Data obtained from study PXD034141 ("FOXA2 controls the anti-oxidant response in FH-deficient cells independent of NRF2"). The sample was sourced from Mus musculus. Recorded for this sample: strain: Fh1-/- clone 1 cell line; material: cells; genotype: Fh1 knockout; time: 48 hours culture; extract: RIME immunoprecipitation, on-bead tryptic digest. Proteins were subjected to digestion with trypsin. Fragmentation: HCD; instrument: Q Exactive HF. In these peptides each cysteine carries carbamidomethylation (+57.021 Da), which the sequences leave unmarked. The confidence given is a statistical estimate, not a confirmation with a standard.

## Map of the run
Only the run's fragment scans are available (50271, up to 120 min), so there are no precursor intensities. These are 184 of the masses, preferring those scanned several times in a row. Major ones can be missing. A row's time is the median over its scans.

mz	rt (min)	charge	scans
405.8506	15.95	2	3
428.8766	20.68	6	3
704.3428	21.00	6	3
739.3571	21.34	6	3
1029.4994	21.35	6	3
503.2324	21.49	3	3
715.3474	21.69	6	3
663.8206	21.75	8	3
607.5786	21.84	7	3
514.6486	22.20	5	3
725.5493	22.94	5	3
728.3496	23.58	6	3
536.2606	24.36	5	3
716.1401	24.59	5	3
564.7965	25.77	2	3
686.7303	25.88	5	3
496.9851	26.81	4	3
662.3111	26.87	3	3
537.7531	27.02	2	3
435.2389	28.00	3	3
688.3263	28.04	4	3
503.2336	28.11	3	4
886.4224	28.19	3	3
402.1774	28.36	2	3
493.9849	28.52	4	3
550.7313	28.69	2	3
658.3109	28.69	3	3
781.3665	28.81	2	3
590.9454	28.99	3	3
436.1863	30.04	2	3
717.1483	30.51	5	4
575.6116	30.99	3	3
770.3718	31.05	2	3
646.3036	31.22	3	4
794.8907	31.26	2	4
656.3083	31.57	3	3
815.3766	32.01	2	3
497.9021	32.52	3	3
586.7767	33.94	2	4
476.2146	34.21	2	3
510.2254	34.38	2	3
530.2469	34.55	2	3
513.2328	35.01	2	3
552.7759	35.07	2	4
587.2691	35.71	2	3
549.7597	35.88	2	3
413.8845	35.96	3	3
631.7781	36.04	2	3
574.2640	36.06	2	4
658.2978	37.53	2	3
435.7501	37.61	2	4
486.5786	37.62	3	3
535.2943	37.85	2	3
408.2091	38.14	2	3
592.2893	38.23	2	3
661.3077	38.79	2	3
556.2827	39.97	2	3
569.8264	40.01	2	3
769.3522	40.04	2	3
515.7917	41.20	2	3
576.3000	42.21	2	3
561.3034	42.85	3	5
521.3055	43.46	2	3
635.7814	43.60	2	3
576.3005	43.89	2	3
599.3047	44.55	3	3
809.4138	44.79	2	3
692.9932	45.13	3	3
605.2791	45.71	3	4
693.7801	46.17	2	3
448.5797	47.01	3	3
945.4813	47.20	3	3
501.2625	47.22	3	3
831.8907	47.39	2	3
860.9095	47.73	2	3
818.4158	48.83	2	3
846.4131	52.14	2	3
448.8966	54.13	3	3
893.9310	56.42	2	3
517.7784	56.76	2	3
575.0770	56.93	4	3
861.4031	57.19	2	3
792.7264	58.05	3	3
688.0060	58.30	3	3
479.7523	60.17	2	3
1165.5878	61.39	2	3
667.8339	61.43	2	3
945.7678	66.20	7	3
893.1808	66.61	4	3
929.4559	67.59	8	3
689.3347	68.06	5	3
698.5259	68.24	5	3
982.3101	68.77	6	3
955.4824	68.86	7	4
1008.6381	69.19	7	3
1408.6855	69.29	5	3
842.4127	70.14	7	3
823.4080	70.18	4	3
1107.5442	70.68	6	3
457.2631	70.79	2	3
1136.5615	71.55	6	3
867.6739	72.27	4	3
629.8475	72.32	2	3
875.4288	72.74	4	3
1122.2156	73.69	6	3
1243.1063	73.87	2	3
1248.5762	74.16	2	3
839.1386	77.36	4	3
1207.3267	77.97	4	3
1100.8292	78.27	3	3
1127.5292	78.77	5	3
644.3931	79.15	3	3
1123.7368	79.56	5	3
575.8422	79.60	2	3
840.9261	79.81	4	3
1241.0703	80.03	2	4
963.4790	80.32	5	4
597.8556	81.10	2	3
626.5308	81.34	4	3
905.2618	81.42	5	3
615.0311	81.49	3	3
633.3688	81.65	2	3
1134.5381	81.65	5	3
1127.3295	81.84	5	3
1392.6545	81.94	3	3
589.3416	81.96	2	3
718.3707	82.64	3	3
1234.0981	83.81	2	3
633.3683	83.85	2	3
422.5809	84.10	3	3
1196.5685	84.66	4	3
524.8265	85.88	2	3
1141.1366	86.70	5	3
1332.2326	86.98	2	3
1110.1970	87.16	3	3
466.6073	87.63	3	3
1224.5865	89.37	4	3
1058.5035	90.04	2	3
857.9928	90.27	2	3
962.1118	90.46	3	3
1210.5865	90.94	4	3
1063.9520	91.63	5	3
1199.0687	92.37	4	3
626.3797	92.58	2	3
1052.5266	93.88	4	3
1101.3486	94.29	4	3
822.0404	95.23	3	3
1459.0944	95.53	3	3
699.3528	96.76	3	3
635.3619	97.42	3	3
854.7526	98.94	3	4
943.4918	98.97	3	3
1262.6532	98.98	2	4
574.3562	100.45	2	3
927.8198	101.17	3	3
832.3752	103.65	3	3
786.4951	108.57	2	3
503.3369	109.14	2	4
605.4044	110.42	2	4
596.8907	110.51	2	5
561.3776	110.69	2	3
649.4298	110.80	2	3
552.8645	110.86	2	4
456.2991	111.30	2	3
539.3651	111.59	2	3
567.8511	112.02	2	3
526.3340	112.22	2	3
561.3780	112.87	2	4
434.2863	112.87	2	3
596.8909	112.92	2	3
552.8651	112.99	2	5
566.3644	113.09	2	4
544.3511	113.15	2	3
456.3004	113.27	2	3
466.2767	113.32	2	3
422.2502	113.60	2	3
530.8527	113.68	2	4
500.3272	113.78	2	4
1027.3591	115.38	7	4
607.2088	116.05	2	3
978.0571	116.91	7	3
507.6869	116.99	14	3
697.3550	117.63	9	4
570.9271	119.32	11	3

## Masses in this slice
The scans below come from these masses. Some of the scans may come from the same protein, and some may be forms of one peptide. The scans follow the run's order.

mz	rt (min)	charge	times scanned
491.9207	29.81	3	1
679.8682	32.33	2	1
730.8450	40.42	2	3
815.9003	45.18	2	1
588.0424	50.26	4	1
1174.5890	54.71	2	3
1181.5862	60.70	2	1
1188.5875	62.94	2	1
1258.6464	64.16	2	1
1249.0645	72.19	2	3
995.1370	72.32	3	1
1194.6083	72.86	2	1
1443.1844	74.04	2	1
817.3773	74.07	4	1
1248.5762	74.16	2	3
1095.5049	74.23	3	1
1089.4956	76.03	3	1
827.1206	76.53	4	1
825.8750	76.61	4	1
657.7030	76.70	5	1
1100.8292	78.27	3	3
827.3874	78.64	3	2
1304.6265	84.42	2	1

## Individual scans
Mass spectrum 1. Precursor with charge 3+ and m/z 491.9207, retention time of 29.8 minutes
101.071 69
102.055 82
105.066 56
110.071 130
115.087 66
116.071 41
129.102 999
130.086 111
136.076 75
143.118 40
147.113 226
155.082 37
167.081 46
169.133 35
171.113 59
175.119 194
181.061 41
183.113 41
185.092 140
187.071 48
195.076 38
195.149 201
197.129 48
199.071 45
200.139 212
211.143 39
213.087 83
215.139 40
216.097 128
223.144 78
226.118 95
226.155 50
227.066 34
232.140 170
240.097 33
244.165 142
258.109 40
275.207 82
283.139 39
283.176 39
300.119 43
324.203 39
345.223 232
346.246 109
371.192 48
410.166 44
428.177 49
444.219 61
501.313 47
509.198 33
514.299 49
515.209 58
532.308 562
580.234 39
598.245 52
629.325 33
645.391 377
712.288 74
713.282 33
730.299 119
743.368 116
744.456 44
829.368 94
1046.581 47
Possible sequences:
* DPSQSTNVLGEAKK	0.99
Peak identities:
101.071  imm Q
102.055  imm E
129.102  y1-H2O
130.086  y1-NH3
147.113  y1
185.092  a2
195.076  b2-H2O
213.087  b2
240.097  internal-GEA-H2O
258.109  internal-GEA
275.207  y2
300.119  b3
346.246  y3
371.192  internal-LGEA
410.166  b4-H2O
428.177  b4
514.299  y5-H2O
515.209  b5
532.308  y5
598.245  b6-H2O
645.391  y6
712.288  b7-H2O
730.299  b7
744.456  y7
829.368  b8
1046.581  y10

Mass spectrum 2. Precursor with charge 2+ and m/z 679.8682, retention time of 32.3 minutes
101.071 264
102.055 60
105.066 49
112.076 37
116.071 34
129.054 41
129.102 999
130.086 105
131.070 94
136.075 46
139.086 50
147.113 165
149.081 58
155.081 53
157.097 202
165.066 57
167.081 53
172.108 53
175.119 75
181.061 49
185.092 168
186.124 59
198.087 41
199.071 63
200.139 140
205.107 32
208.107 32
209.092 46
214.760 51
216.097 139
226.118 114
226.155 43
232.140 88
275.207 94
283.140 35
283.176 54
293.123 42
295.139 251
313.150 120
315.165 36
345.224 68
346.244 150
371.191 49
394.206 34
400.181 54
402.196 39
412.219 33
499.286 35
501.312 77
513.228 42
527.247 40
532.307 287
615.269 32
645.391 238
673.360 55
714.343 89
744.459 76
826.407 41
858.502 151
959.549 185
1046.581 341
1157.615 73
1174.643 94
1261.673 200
Relative to scan 1, this peptide measures about 115.02 Da lighter. Shared peaks include that scan's y1, y2, y3, y5, y6, y7 and y10. Moved by the same mass: scan 1's b4 to 313.150 (b3 here), b5 to 400.181 (b4 here), b7 to 615.269 (b6 here), b8 to 714.343 (b7 here).
Possible sequences:
* PSQSTNVLGEAKK	0.99
Peak identities:
101.071  imm Q
102.055  imm E
129.102  y1-H2O
130.086  y1-NH3
147.113  y1
157.097  a2
167.081  b2-H2O
185.092  b2
198.087  internal-SQ-H2O
200.139  internal-AK
216.097  internal-SQ
275.207  y2
295.139  b3-H2O
313.150  b3
315.165  internal-TNV
346.244  y3
371.191  internal-LGEA
400.181  b4
402.196  internal-STNV
532.307  y5
615.269  b6
645.391  y6
714.343  b7
744.459  y7
858.502  y8
959.549  y9
1046.581  y10
1157.615  y11-NH3
1174.643  y11
1261.673  y12

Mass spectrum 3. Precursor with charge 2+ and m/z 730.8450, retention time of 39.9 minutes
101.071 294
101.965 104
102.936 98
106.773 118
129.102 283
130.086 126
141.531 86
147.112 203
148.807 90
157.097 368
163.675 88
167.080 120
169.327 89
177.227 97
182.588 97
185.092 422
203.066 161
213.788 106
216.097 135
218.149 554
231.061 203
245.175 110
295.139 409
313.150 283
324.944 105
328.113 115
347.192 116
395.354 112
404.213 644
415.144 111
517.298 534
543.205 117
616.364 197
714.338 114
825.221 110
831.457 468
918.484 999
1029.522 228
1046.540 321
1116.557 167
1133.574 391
Possible sequences:
* DDPSQSTNVLGEAK	0.99
Peak identities:
101.071  imm Q
129.102  y1-H2O
130.086  y1-NH3
147.112  y1
157.097  internal-PS-CO
167.080  internal-PS-H2O
185.092  internal-PS
203.066  a2
216.097  internal-SQ
218.149  y2
231.061  b2
295.139  internal-PSQ-H2O
313.150  internal-PSQ
328.113  b3
347.192  y3
404.213  y4
415.144  b4
517.298  y5
543.205  b5
616.364  y6
831.457  y8
918.484  y9
1029.522  y10-NH3
1046.540  y10
1116.557  y11-NH3
1133.574  y11

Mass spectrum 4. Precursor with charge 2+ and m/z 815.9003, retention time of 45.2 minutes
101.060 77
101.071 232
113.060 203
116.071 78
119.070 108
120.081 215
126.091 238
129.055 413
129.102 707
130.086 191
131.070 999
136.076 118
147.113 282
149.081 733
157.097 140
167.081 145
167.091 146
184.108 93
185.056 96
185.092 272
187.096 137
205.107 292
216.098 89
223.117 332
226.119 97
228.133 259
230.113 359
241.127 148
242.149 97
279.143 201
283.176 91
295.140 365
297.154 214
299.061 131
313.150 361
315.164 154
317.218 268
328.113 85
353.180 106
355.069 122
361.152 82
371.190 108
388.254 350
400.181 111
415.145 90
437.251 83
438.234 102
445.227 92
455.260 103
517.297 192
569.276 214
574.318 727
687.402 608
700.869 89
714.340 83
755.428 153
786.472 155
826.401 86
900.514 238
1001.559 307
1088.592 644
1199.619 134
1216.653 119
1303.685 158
Compared with scan 3, this peptide measures about 170.11 Da heavier. Recurring here: scan 3's b3, b4 and y1. Shifted by that mass: scan 3's y2 to 388.254 (y3 here), y3 to 517.297 (y4 here), y4 to 574.318 (y5 here), y5 to 687.402 (y6 here), y6 to 786.472 (y7 here).
Possible sequences:
* DDPSQSTNVLGEAK[+42.0106]K	0.90
Peak identities:
101.071  imm Q
126.091  imm K(ac)-NH3
129.102  y1-H2O
130.086  y1-NH3
147.113  y1
295.140  internal-PSQ-H2O
297.154  internal-TNV-H2O
313.150  internal-PSQ
315.164  internal-TNV
317.218  y2
328.113  b3
353.180  internal-EAK[+42.0106]-H2O
371.190  internal-EAK[+42.0106]
388.254  y3
400.181  internal-PSQS
415.145  b4
517.297  y4
574.318  y5
687.402  y6
700.869  y13 2+
786.472  y7
900.514  y8
1001.559  y9
1088.592  y10
1199.619  y11-NH3
1216.653  y11
1303.685  y12

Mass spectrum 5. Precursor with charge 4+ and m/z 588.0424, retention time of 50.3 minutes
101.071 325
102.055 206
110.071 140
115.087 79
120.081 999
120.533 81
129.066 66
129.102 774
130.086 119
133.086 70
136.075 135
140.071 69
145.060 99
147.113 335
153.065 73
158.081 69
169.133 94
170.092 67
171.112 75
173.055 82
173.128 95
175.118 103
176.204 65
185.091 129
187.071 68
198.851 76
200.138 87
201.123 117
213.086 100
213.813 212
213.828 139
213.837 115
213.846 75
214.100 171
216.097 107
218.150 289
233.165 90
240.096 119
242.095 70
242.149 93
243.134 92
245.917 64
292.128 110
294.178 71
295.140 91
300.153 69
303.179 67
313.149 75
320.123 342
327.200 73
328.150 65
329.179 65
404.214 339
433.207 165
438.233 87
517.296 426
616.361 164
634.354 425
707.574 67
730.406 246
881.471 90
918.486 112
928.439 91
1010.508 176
Against scan 3, this peptide measures about 888.47 Da heavier. The peaks in common include scan 3's y1, y2, y4, y5, y6 and y9.
Possible sequences:
* N[+0.9840]GFIQSLKDDPSQSTNVLGEAK	0.90
Peak identities:
101.071  imm Q
102.055  imm E
120.081  imm F
129.102  y1-H2O
130.086  y1-NH3
145.060  a2
147.113  y1
171.112  internal-LG
173.055  b2
185.091  internal-PS
187.071  internal-GE
200.138  y2-H2O
201.123  y2-NH3
213.086  internal-DP
216.097  internal-QS
218.150  y2
242.149  internal-IQ
292.128  a3
295.140  internal-PSQ-H2O
300.153  internal-LGE
313.149  internal-PSQ
320.123  b3
327.200  internal-NVL
329.179  y3-H2O
404.214  y4
433.207  b4
517.296  y5
616.361  y6
730.406  y7
918.486  y9

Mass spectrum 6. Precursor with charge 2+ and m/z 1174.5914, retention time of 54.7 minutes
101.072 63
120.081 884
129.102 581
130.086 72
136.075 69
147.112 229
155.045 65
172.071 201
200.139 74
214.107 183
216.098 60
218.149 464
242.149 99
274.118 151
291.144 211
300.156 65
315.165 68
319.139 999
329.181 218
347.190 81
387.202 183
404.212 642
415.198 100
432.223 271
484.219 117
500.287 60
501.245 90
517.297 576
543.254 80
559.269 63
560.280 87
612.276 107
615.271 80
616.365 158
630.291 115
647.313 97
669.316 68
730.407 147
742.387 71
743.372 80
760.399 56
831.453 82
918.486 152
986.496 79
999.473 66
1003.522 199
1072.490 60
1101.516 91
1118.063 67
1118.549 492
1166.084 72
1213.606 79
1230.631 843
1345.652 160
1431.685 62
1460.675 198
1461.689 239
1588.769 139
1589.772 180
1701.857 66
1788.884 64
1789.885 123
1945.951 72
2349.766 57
Against scan 5, this peptide measures about 0.97 Da lighter. Recurring here: scan 5's y1, y2, y4, y5, y6, y7 and y9. Moved by the same mass: that scan's b4 to 432.223.
Possible sequences:
* NGFIQSLKDDPSQSTNVLGEAK	0.99
Peak identities:
101.072  imm Q
120.081  imm F
129.102  y1-H2O
130.086  y1-NH3
147.112  y1
155.045  b2-NH3
172.071  b2
200.139  y2-H2O
216.098  internal-QS
218.149  y2
242.149  internal-IQ
291.144  a3
300.156  internal-LGE
315.165  internal-TNV
319.139  b3
329.181  y3-H2O
347.190  y3
404.212  y4
415.198  b4-NH3
432.223  b4
517.297  y5
543.254  b5-NH3
560.280  b5
615.271  internal-PSQSTN
616.365  y6
630.291  b6-NH3
647.313  b6
730.407  y7
742.387  b7-H2O
743.372  b7-NH3
760.399  b7
831.453  y8
918.486  y9
986.496  b9-NH3
1003.522  b9
1118.549  b10
1166.084  precursor-NH3 2+
1213.606  y12-NH3
1230.631  y12
1345.652  y13
1460.675  y14
1461.689  y14 isotope
1588.769  y15
1589.772  y15 isotope
1701.857  y16
1788.884  y17
1789.885  y17 isotope

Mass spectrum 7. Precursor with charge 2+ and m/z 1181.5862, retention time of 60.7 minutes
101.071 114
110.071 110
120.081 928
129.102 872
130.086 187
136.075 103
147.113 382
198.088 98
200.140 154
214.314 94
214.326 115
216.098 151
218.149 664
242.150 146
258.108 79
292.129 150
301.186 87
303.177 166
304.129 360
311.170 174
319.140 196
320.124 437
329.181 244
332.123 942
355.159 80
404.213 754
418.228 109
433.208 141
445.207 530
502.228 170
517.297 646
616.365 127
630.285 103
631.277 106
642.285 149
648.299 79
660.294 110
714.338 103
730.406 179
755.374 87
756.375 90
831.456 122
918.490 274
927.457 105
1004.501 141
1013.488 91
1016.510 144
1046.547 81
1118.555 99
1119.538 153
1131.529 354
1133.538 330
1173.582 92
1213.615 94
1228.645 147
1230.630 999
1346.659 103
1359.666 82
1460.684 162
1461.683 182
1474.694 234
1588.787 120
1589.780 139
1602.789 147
Possible sequences: unknown

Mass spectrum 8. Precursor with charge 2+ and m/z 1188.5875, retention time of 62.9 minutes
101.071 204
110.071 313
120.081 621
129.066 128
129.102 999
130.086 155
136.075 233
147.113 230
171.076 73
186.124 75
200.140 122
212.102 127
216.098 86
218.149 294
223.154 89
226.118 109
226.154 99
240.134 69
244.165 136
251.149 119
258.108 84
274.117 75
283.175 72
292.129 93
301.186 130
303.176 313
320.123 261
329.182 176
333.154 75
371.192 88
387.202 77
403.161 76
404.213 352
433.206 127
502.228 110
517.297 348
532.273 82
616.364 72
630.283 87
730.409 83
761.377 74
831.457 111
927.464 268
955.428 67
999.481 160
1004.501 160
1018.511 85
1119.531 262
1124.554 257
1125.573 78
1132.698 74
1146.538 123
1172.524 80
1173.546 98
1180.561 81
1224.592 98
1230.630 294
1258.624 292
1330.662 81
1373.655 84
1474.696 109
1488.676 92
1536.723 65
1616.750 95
Possible sequences:
* NGFIQSLKDDPSQS[+27.9949]TNVLGEAK	0.25
* NGFIQSLKDDPS[+27.9949]QSTNVLGEAK	0.20
Peak identities under the best match:
101.071  imm Q
120.081  imm F
129.102  y1-H2O
130.086  y1-NH3
147.113  y1
200.140  y2-H2O
218.149  y2
258.108  internal-GEA
329.182  y3-H2O
371.192  internal-LGEA
404.213  y4
517.297  y5
616.364  y6
630.283  b6-NH3
730.409  y7
831.457  y8
1258.624  y12
1373.655  y13
1488.676  y14

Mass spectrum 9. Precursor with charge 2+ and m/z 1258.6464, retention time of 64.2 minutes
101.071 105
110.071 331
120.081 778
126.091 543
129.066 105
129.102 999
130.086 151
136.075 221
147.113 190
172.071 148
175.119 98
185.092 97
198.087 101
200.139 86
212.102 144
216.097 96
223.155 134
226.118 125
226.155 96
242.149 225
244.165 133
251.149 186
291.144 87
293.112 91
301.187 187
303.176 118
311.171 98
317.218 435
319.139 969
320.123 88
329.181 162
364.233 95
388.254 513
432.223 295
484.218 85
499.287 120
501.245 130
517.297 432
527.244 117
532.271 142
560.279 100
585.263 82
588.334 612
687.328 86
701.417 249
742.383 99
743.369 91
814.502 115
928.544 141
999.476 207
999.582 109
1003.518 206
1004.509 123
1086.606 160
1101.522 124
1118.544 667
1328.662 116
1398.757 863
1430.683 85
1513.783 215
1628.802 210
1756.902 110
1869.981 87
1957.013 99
Possible sequences:
* NGFIQSLKDDPSQSANLLAEAK[+42.0106]K	0.90
Peak identities:
101.071  imm Q
120.081  imm F
126.091  imm K(ac)-NH3
129.102  y1-H2O
130.086  y1-NH3
147.113  y1
172.071  b2
185.092  internal-PS
198.087  internal-QS-H2O
216.097  internal-QS
242.149  internal-IQ
291.144  a3
311.171  internal-IQS-H2O
317.218  y2
319.139  b3
329.181  internal-IQS
388.254  y3
432.223  b4
499.287  y4-H2O
517.297  y4
560.279  b5
585.263  internal-PSQSAN
588.334  y5
701.417  y6
742.383  b7-H2O
743.369  b7-NH3
814.502  y7
928.544  y8
999.582  y9
1003.518  b9
1086.606  y10
1101.522  b10-NH3
1118.544  b10
1398.757  y13
1430.683  b13
1513.783  y14
1628.802  y15
1756.902  y16
1869.981  y17
1957.013  y18

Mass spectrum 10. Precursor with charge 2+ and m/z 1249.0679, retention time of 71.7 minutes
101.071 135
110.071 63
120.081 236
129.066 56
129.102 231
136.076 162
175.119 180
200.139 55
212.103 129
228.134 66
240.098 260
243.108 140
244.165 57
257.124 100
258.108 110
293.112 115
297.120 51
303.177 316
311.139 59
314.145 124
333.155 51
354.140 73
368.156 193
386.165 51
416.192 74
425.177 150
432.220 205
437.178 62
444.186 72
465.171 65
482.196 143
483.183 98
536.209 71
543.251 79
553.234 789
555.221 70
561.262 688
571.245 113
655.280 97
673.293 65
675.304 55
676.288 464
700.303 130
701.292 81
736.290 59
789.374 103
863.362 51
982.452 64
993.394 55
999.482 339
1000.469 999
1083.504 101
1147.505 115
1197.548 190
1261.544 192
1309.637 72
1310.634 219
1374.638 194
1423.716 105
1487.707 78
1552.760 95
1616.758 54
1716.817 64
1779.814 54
Possible sequences:
* EQQNAFYEILNM[+15.9949]PNLN[+0.9840]EEQR	0.98
Peak identities:
101.071  imm Q
120.081  imm F
136.076  imm Y
175.119  y1
200.139  internal-LN-CO
212.103  internal-PN
228.134  internal-LN
240.098  b2-H2O
243.108  internal-QN
257.124  internal-QQ
258.108  b2
293.112  internal-YE
303.177  y2
311.139  internal-FY
314.145  internal-QNA
333.155  internal-NAF
368.156  b3-H2O
386.165  b3
432.220  y3
482.196  b4-H2O
483.183  b4-NH3
543.251  y4-H2O
553.234  b5-H2O
561.262  y4
571.245  b5
676.288  y5
700.303  b6-H2O
701.292  b6-NH3
789.374  y6
863.362  b7-H2O
982.452  y8-H2O
993.394  b8-NH3
1000.469  y8
1083.504  y9-CH4SO
1147.505  y9
1197.548  y10-CH4SO
1261.544  y10
1310.634  y11-CH4SO
1374.638  y11
1423.716  y12-CH4SO
1487.707  y12
1552.760  y13-CH4SO
1616.758  y13
1779.814  y14

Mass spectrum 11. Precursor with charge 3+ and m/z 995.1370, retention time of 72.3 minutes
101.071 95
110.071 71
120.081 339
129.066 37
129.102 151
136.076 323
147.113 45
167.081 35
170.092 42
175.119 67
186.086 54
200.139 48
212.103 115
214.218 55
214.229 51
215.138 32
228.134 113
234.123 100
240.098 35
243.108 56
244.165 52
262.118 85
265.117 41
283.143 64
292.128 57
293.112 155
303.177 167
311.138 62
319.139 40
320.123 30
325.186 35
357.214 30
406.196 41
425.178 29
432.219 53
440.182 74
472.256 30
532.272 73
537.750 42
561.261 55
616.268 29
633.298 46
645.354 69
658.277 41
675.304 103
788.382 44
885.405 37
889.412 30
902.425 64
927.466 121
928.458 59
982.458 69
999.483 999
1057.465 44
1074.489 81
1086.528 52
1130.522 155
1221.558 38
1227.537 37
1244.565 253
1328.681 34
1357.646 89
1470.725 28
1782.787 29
Compared with scan 10, this peptide measures about 486.27 Da heavier. The peaks in common include scan 10's y1, y2, y3 and y4.
Possible sequences:
* NFNKEQQNAFYEILNMPNLNEEQR	0.99
Peak identities:
101.071  imm Q
120.081  imm F
136.076  imm Y
175.119  y1
186.086  internal-NA
200.139  internal-LN-CO
212.103  internal-PN
228.134  internal-LN
234.123  a2
243.108  internal-QN
262.118  b2
265.117  internal-YE-CO
283.143  internal-FY-CO
293.112  internal-YE
303.177  y2
311.138  internal-FY
325.186  internal-PNL
406.196  internal-YEI
432.219  y3
440.182  internal-FYE
472.256  internal-ILNM
537.750  b9 2+
561.261  y4
616.268  b5-NH3
633.298  b5
658.277  y5-NH3
675.304  y5
788.382  y6
885.405  y7-NH3
889.412  b7
902.425  y7
982.458  y8-NH3
999.483  y8
1057.465  b9-NH3
1074.489  b9
1130.522  y9
1221.558  b10
1227.537  y10-NH3
1244.565  y10
1357.646  y11
1470.725  y12

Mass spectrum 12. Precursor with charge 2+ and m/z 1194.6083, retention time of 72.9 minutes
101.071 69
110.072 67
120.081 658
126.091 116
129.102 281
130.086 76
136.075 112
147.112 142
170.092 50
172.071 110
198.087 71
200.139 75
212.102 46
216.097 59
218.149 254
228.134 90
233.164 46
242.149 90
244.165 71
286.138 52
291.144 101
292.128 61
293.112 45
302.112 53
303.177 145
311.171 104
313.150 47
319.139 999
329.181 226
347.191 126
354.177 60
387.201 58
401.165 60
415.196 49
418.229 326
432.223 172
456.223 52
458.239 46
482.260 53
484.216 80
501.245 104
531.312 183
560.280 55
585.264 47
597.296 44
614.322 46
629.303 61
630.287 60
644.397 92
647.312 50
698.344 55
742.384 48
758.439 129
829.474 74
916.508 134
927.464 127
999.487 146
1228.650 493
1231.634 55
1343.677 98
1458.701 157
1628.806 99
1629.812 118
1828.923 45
Against scan 9, this peptide measures about 128.08 Da lighter. Shared peaks include that scan's b2, b3, b4, b5 and y1. Moved by the same mass: scan 9's y16 to 1628.806 (y15 here), y18 to 1828.923 (y17 here).
Possible sequences:
* NGFIQSLK[+42.0106]DDPSQSANLLAEAK	0.90
Peak identities:
101.071  imm Q
120.081  imm F
126.091  imm K(ac)-NH3
129.102  y1-H2O
130.086  y1-NH3
147.112  y1
172.071  b2
198.087  internal-QS-H2O
200.139  y2-H2O
216.097  internal-QS
218.149  y2
228.134  internal-NL
242.149  internal-IQ
286.138  internal-K[+42.0106]D
291.144  a3
302.112  b3-NH3
313.150  internal-PSQ
319.139  b3
329.181  y3-H2O
347.191  y3
401.165  internal-K[+42.0106]DD
415.196  b4-NH3
418.229  y4
432.223  b4
531.312  y5
560.280  b5
585.264  internal-PSQSAN
629.303  b11 2+
630.287  b6-NH3
644.397  y6
647.312  b6
742.384  b7-H2O
758.439  y7
829.474  y8
916.508  y9
1228.650  y12
1343.677  y13
1458.701  y14
1628.806  y15
1629.812  y15 isotope
1828.923  y17

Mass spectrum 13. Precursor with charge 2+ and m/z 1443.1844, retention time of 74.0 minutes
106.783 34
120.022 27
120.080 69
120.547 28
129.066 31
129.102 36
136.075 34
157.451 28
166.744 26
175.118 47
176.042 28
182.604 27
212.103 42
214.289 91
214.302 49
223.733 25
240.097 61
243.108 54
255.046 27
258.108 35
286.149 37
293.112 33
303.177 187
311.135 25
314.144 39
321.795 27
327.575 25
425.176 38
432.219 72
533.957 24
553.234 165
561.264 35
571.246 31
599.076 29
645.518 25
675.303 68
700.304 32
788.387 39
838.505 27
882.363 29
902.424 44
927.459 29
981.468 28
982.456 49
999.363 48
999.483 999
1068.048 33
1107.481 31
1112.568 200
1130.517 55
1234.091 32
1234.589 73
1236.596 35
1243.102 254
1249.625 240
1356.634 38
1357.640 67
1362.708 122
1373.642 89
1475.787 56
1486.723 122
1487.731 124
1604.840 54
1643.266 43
Compared with scan 11, the neutral mass is about 98.03 Da lighter. Shared peaks include that scan's y1, y2, y3, y4, y5, y6, y7 and y8.
Possible sequences:
* FNKEQQNAFYEILNM[+15.9949]PNLNEEQR	0.90
Peak identities:
120.080  imm F
136.075  imm Y
175.118  y1
212.103  internal-PN
240.097  internal-EQ-H2O
243.108  internal-QN
258.108  internal-EQ
286.149  y2-NH3
293.112  internal-YE
303.177  y2
311.135  internal-FY
314.144  internal-QNA
432.219  y3
561.264  y4
675.303  y5
788.387  y6
902.424  y7
981.468  y8-H2O
982.456  y8-NH3
999.483  y8
1373.642  y11
1486.723  y12
1487.731  y12 isotope

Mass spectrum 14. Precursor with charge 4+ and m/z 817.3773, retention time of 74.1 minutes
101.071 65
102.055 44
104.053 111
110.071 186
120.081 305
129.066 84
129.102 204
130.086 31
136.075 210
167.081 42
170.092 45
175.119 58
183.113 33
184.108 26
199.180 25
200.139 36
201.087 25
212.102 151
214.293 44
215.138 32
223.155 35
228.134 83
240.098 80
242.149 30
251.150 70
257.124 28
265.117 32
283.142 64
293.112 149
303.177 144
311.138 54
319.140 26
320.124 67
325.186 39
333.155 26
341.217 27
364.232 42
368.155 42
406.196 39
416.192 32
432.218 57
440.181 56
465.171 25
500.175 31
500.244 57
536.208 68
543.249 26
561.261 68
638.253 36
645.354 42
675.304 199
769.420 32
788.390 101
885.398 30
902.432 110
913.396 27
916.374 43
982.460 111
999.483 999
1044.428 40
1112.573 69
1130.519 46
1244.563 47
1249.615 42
Possible sequences:
* ADNN[-17.0265]FNKEQQNAFYEILNMPNLNEEQR	0.10
* ADNNFN[-17.0265]KEQQNAFYEILNMPNLNEEQR	0.10
* ADN[-17.0265]NFNKEQQNAFYEILNMPNLNEEQR	0.10
Peak identities under the best match:
101.071  imm Q
102.055  imm E
104.053  imm M
120.081  imm F
136.075  imm Y
175.119  y1
184.108  internal-PN-CO
200.139  internal-LN-CO
212.102  internal-PN
228.134  internal-LN
257.124  internal-QQ
265.117  internal-YE-CO
283.142  internal-FY-CO
293.112  internal-YE
303.177  y2
311.138  internal-FY
325.186  internal-PNL
333.155  internal-NAF
341.217  internal-ILN
406.196  internal-YEI
432.218  y3
440.181  internal-FYE
500.244  y8 2+
543.249  y4-H2O
561.261  y4
675.304  y5
788.390  y6
885.398  y7-NH3
902.432  y7
916.374  b8
982.460  y8-NH3
999.483  y8
1044.428  b9
1130.519  y9
1244.563  y10

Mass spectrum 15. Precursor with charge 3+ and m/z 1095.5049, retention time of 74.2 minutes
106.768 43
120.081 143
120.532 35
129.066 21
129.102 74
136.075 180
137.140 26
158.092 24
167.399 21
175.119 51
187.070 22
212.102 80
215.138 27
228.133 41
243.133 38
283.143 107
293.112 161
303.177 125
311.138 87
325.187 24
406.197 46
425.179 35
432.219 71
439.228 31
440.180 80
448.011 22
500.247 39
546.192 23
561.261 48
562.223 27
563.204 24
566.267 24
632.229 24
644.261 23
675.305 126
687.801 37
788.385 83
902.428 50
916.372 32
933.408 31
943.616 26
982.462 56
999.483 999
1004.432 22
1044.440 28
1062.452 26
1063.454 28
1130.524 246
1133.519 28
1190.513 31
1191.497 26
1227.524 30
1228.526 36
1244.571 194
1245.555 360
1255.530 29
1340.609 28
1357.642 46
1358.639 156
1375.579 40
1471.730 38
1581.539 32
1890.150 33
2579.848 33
Possible sequences:
* ADN[+0.9840]NFNKEQQNAFYEILNMPNLNEEQR	0.25
* ADNNFNKEQ[+0.9840]QNAFYEILNMPNLNEEQR	0.25
* ADNNFN[+0.9840]KEQQNAFYEILNMPNLNEEQR	0.20
* ADNN[+0.9840]FNKEQQNAFYEILNMPNLNEEQR	0.15
Peak identities under the best match:
120.081  imm F
136.075  imm Y
158.092  y1-NH3
175.119  y1
187.070  b2
212.102  internal-PN
215.138  internal-EI-CO
228.133  internal-LN
243.133  internal-EI
283.143  internal-FY-CO
293.112  internal-YE
303.177  y2
311.138  internal-FY
325.187  internal-PNL
406.197  internal-YEI
432.219  y3
439.228  internal-PNLN
440.180  internal-FYE
500.247  y8 2+
546.192  b5-NH3
561.261  y4
563.204  b5
644.261  b11-NH3 2+
675.305  y5
788.385  y6
902.428  y7
916.372  b8-H2O
982.462  y8-NH3
999.483  y8
1044.440  b9-H2O
1062.452  b9
1063.454  b9 isotope
1130.524  y9
1190.513  b10
1227.524  y10-NH3
1228.526  y10-NH3 isotope
1244.571  y10
1340.609  y11-NH3
1357.642  y11
1375.579  b12

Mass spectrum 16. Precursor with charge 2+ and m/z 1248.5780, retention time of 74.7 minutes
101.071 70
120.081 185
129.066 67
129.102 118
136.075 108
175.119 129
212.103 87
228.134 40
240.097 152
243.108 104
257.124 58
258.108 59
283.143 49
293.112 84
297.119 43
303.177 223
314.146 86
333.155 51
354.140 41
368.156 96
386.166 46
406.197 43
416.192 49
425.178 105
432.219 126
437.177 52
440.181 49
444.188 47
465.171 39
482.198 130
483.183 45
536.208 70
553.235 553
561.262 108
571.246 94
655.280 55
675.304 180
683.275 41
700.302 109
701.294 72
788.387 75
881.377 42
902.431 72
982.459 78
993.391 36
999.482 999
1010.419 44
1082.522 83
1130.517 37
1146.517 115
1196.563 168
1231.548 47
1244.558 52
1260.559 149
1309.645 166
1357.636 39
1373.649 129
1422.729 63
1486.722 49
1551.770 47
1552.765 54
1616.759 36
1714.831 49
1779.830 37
Relative to scan 10, the neutral mass is about 0.98 Da lighter. Shared peaks include scan 10's b2, b3, b5, y1, y2, y3 and y4. Moved by the same mass: scan 10's y5 to 675.304, y6 to 788.387, y8 to 999.482, y9 to 1146.517, y10 to 1260.559.
Possible sequences:
* EQQNAFYEILNM[+15.9949]PNLNEEQR	0.99
Peak identities:
101.071  imm Q
120.081  imm F
136.075  imm Y
175.119  y1
212.103  internal-PN
228.134  internal-LN
240.097  b2-H2O
243.108  internal-QN
257.124  internal-QQ
258.108  b2
293.112  internal-YE
303.177  y2
314.146  internal-QNA
333.155  internal-NAF
368.156  b3-H2O
386.166  b3
406.197  internal-YEI
432.219  y3
440.181  internal-FYE
482.198  b4-H2O
483.183  b4-NH3
553.235  b5-H2O
561.262  y4
571.246  b5
675.304  y5
700.302  b6-H2O
701.294  b6-NH3
788.387  y6
881.377  b7
902.431  y7
982.459  y8-NH3
993.391  b8-NH3
999.482  y8
1010.419  b8
1082.522  y9-CH4SO
1146.517  y9
1196.563  y10-CH4SO
1260.559  y10
1309.645  y11-CH4SO
1373.649  y11
1422.729  y12-CH4SO
1486.722  y12
1551.770  y13-CH4SO
1552.765  y13-CH4SO isotope
1714.831  y14-CH4SO

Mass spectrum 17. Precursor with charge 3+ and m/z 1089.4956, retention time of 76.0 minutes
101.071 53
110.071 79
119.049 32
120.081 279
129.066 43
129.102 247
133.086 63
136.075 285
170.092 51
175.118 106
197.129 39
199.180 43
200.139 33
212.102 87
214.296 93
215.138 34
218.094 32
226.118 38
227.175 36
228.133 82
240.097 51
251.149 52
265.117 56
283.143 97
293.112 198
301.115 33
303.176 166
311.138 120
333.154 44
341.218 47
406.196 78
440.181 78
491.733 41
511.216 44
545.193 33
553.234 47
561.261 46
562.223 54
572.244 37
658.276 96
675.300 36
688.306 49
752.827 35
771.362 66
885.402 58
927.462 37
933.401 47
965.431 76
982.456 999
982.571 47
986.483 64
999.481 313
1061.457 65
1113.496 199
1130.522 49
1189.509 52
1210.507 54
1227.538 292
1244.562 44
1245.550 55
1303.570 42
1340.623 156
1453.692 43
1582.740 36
Possible sequences: unidentified

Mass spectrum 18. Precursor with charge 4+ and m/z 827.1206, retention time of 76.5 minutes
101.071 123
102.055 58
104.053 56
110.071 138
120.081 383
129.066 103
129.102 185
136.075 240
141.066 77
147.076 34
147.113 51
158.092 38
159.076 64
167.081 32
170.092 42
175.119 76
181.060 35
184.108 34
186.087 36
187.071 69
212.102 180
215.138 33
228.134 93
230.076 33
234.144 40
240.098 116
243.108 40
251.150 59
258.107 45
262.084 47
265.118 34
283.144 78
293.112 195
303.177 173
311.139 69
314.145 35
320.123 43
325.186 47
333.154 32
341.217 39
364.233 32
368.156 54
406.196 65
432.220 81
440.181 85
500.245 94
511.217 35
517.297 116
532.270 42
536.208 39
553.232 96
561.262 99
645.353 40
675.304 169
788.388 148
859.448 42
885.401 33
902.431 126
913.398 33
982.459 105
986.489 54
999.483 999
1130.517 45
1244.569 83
Possible sequences:
* ADNNFNKEQQNAFYEILNMPNLNEEQR plus a sodium ion in place of a proton (+21.982 Da), site not determined	0.40
Peak identities:
101.071  imm Q
102.055  imm E
104.053  imm M
120.081  imm F
136.075  imm Y
158.092  y1-NH3
159.076  a2
175.119  y1
184.108  internal-PN-CO
186.087  internal-NA
187.071  b2
212.102  internal-PN
228.134  internal-LN
230.076  internal-DN
240.098  internal-EQ-H2O
243.108  internal-QN
258.107  internal-EQ
283.144  internal-FY-CO
303.177  y2
311.139  internal-FY
314.145  internal-QNA
325.186  internal-PNL
333.154  internal-NAF
341.217  internal-ILN
432.220  y3
500.245  y8 2+
561.262  y4
675.304  y5
788.388  y6
885.401  y7-NH3
902.431  y7
982.459  y8-NH3
999.483  y8
1130.517  y9
1244.569  y10

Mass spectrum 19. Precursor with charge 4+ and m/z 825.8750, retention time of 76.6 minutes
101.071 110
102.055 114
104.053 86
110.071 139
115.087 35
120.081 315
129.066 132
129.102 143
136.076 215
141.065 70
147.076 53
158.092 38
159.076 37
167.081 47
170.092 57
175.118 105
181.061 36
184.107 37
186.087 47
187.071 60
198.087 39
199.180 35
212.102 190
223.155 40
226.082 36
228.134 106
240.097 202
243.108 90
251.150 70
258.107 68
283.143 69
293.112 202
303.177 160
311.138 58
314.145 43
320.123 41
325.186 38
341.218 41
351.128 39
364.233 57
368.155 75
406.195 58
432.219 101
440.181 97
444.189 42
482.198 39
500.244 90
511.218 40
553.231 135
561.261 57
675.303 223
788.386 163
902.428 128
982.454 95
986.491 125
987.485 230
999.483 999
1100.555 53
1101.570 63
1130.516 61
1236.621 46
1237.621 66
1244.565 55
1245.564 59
Possible sequences:
* ADNNFNKEQQN[+0.9840]AFYEILNM[+15.9949]PNLNEEQR	0.20
* ADNN[+0.9840]FNKEQQNAFYEILNM[+15.9949]PNLNEEQR	0.15
* ADNNFN[+0.9840]KEQQNAFYEILNM[+15.9949]PNLNEEQR	0.15
* ADN[+0.9840]NFNKEQQNAFYEILNM[+15.9949]PNLNEEQR	0.15
Peak identities under the best match:
101.071  imm Q
102.055  imm E
104.053  imm M
120.081  imm F
136.076  imm Y
158.092  y1-NH3
159.076  a2
175.118  y1
184.107  internal-PN-CO
187.071  b2
212.102  internal-PN
228.134  internal-LN
240.097  internal-EQ-H2O
258.107  internal-EQ
283.143  internal-FY-CO
293.112  internal-YE
303.177  y2
311.138  internal-FY
325.186  internal-PNL
341.218  internal-ILN
406.195  internal-YEI
432.219  y3
440.181  internal-FYE
500.244  y8 2+
511.218  internal-AFYE
561.261  y4
675.303  y5
788.386  y6
902.428  y7
982.454  y8-NH3
999.483  y8

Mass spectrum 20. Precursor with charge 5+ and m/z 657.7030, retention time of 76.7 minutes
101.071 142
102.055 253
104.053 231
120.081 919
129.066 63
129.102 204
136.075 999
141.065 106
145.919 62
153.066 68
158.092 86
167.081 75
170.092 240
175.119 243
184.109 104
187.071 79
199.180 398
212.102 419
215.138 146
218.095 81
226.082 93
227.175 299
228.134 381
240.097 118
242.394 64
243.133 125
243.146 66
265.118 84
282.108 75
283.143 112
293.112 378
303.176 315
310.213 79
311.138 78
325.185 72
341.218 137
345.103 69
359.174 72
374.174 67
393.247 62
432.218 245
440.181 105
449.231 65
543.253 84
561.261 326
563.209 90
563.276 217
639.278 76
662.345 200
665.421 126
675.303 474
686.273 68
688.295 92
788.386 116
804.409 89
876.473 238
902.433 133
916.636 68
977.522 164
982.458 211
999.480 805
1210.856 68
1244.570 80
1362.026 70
Possible sequences:
* ADN[+0.9840]NFNKEQQNAFYEILNMPNLNEEQR	0.40
* ADNN[+0.9840]FNKEQQNAFYEILNMPNLNEEQR	0.35
* ADNNFNKEQQN[+0.9840]AFYEILNMPNLNEEQR	0.05
* ADNNFN[+0.9840]KEQQNAFYEILNMPNLNEEQR	0.05
Peak identities under the best match:
101.071  imm Q
102.055  imm E
104.053  imm M
120.081  imm F
136.075  imm Y
158.092  y1-NH3
175.119  y1
184.109  internal-PN-CO
187.071  b2
199.180  internal-IL-CO
212.102  internal-PN
215.138  internal-EI-CO
227.175  internal-IL
228.134  internal-LN
243.133  internal-EI
243.146  internal-NK
265.118  internal-YE-CO
283.143  internal-FY-CO
293.112  internal-YE
303.176  y2
311.138  internal-FY
325.185  internal-PNL
341.218  internal-ILN
345.103  internal-DN[+0.9840]N
359.174  internal-LNM
432.218  y3
440.181  internal-FYE
543.253  y4-H2O
561.261  y4
563.209  b5
675.303  y5
688.295  b12 2+
788.386  y6
902.433  y7
982.458  y8-NH3
999.480  y8
1244.570  y10

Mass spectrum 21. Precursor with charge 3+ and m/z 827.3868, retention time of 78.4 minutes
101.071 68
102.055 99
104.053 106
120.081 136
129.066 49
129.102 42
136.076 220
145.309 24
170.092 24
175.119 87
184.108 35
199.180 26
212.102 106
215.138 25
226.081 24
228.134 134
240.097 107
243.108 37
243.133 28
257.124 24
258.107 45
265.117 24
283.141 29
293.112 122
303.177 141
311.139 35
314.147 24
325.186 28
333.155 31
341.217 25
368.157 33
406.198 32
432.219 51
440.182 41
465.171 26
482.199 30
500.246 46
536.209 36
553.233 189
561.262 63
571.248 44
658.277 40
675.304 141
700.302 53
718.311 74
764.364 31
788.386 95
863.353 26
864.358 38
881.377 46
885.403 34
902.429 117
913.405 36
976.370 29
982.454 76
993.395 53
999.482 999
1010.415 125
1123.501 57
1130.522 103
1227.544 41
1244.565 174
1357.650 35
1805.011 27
Against scan 16, the neutral mass is about 16.00 Da lighter. The peaks in common include scan 16's y1, y2, y3, y4, y5, y6, y7 and y8. Shifted by that mass: that scan's y9 to 1130.522, y10 to 1244.565, y11 to 1357.650.
Possible sequences:
* EQQNAFYEILNMPNLNEEQR	0.99
Peak identities:
101.071  imm Q
102.055  a1
104.053  imm M
120.081  imm F
136.076  imm Y
175.119  y1
184.108  internal-PN-CO
212.102  internal-PN
215.138  internal-EI-CO
228.134  internal-LN
240.097  b2-H2O
243.108  internal-QN
243.133  internal-EI
257.124  internal-QQ
258.107  b2
265.117  internal-YE-CO
283.141  internal-FY-CO
293.112  internal-YE
303.177  y2
311.139  internal-FY
314.147  internal-QNA
325.186  internal-PNL
333.155  internal-NAF
341.217  internal-ILN
368.157  b3-H2O
406.198  internal-YEI
432.219  y3
440.182  internal-FYE
482.199  b4-H2O
500.246  y8 2+
553.233  b5-H2O
561.262  y4
571.248  b5
658.277  y5-NH3
675.304  y5
700.302  b6-H2O
718.311  b6
788.386  y6
864.358  b7-NH3
881.377  b7
885.403  y7-NH3
902.429  y7
982.454  y8-NH3
993.395  b8-NH3
999.482  y8
1010.415  b8
1123.501  b9
1130.522  y9
1227.544  y10-NH3
1244.565  y10
1357.650  y11

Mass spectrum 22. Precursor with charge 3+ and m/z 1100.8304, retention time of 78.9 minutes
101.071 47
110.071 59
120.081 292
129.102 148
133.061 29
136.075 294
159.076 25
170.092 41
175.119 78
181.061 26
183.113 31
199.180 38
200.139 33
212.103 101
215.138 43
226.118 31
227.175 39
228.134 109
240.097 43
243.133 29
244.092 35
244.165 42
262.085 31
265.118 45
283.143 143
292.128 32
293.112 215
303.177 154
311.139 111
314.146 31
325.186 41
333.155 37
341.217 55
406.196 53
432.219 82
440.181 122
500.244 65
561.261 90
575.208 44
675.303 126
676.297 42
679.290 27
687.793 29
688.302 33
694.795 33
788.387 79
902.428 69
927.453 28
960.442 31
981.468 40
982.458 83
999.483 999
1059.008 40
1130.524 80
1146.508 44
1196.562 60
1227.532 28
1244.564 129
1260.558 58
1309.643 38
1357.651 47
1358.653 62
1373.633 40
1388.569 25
Possible sequences:
* ADNNFN[+0.9840]KEQQNAFYEILNM[+15.9949]PNLNEEQR	0.20
* ADNN[+0.9840]FNKEQQNAFYEILNM[+15.9949]PNLNEEQR	0.20
* ADN[+0.9840]NFNKEQQNAFYEILNM[+15.9949]PNLNEEQR	0.20
* ADNNFNKEQQN[+0.9840]AFYEILNM[+15.9949]PNLNEEQR	0.15
Peak identities under the best match:
101.071  imm Q
120.081  imm F
136.075  imm Y
159.076  a2
175.119  y1
199.180  internal-IL-CO
200.139  internal-LN-CO
212.103  internal-PN
215.138  internal-EI-CO
227.175  internal-IL
228.134  internal-LN
243.133  internal-EI
244.092  internal-NE
262.085  internal-NM[+15.9949]
265.118  internal-YE-CO
283.143  internal-FY-CO
293.112  internal-YE
303.177  y2
311.139  internal-FY
314.146  internal-QNA
325.186  internal-PNL
333.155  internal-NAF
341.217  internal-ILN
406.196  internal-YEI
432.219  y3
440.181  internal-FYE
500.244  y8 2+
561.261  y4
675.303  y5
679.290  b12-H2O 2+
688.302  b12 2+
788.387  y6
902.428  y7
981.468  y8-H2O
982.458  y8-NH3
999.483  y8
1146.508  y9
1196.562  y10-CH4SO
1260.558  y10
1309.643  y11-CH4SO
1373.633  y11

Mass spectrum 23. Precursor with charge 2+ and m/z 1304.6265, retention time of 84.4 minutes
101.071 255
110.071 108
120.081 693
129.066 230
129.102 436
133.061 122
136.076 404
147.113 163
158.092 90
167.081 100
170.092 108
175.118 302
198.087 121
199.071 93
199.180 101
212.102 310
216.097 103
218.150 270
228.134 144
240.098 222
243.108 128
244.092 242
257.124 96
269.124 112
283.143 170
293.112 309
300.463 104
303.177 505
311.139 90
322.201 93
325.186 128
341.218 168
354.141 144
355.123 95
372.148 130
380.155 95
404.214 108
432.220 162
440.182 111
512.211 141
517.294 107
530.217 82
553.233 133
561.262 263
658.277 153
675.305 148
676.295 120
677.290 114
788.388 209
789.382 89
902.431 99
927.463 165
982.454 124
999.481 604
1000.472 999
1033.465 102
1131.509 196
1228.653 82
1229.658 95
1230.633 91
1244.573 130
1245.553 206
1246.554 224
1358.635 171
Against scan 21, this peptide measures about 128.10 Da heavier. Shared peaks include scan 21's y2, y3, y4, y5, y6, y7, y8 and y10.
Possible sequences:
* KEQQNAFYEILNMPNLNEEQR	0.90
Peak identities:
101.071  imm Q
120.081  imm F
136.076  imm Y
158.092  y1-NH3
175.118  y1
303.177  y2
325.186  internal-PNL
341.218  internal-ILN
432.220  y3
440.182  internal-FYE
561.262  y4
658.277  y5-NH3
675.305  y5
788.388  y6
902.431  y7
982.454  y8-NH3
999.481  y8
1244.573  y10

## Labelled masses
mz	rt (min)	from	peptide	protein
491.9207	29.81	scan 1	DPSQSTNVLGEAKK	spa of Staphylococcus aureus, a contaminant
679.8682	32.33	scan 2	PSQSTNVLGEAKK	spa of Staphylococcus aureus, a contaminant
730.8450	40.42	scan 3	DDPSQSTNVLGEAK	spa of Staphylococcus aureus, a contaminant
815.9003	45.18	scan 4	DDPSQSTNVLGEAK[+42.0106]K	spa of Staphylococcus aureus, a contaminant
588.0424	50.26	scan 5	N[+0.9840]GFIQSLKDDPSQSTNVLGEAK	spa of Staphylococcus aureus, a contaminant
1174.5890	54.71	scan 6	NGFIQSLKDDPSQSTNVLGEAK	spa of Staphylococcus aureus, a contaminant
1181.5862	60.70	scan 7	not assigned	-
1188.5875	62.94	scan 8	NGFIQSLKDDPSQS[+27.9949]TNVLGEAK (only a guess)	spa of Staphylococcus aureus, a contaminant, if the peptide is right
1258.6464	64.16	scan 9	NGFIQSLKDDPSQSANLLAEAK[+42.0106]K	spa of Staphylococcus aureus, a contaminant
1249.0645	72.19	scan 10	EQQNAFYEILNM[+15.9949]PNLN[+0.9840]EEQR	spa of Staphylococcus aureus, a contaminant
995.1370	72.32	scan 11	NFNKEQQNAFYEILNMPNLNEEQR	spa of Staphylococcus aureus, a contaminant
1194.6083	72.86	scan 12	NGFIQSLK[+42.0106]DDPSQSANLLAEAK	spa of Staphylococcus aureus, a contaminant
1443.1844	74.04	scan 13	FNKEQQNAFYEILNM[+15.9949]PNLNEEQR	spa of Staphylococcus aureus, a contaminant
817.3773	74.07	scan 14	ADNN[-17.0265]FNKEQQNAFYEILNMPNLNEEQR (only a guess)	spa of Staphylococcus aureus, a contaminant, if the peptide is right
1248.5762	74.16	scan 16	EQQNAFYEILNM[+15.9949]PNLNEEQR	spa of Staphylococcus aureus, a contaminant
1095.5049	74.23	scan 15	ADN[+0.9840]NFNKEQQNAFYEILNMPNLNEEQR (site uncertain)	spa of Staphylococcus aureus, a contaminant
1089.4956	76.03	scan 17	not assigned	-
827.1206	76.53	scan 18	ADNNFNKEQQNAFYEILNMPNLNEEQR with a sodium ion in place of a proton (+21.982 Da) (unlocalised) (only a guess)	spa of Staphylococcus aureus, a contaminant, if the peptide is right
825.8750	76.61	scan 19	ADNNFNKEQQN[+0.9840]AFYEILNM[+15.9949]PNLNEEQR (only a guess)	spa of Staphylococcus aureus, a contaminant, if the peptide is right
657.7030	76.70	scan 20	ADN[+0.9840]NFNKEQQNAFYEILNMPNLNEEQR (uncertain)	spa of Staphylococcus aureus, a contaminant
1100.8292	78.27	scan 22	ADNNFN[+0.9840]KEQQNAFYEILNM[+15.9949]PNLNEEQR (only a guess)	spa of Staphylococcus aureus, a contaminant, if the peptide is right
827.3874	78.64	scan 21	EQQNAFYEILNMPNLNEEQR	spa of Staphylococcus aureus, a contaminant
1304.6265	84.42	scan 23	KEQQNAFYEILNMPNLNEEQR	spa of Staphylococcus aureus, a contaminant

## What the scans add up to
- Scans 1, 2, 3, 4, 5, 6, 9, 10, 11, 12, 13, 15, 16, 20, 21 and 23: 12 peptides of Immunoglobulin G-binding protein A (spa, P38507, Staphylococcus aureus), a common contaminant. These scans cover residues 123-145 and 154-203 of its 508 residues. Scans 8, 14, 18, 19 and 22 may belong here too.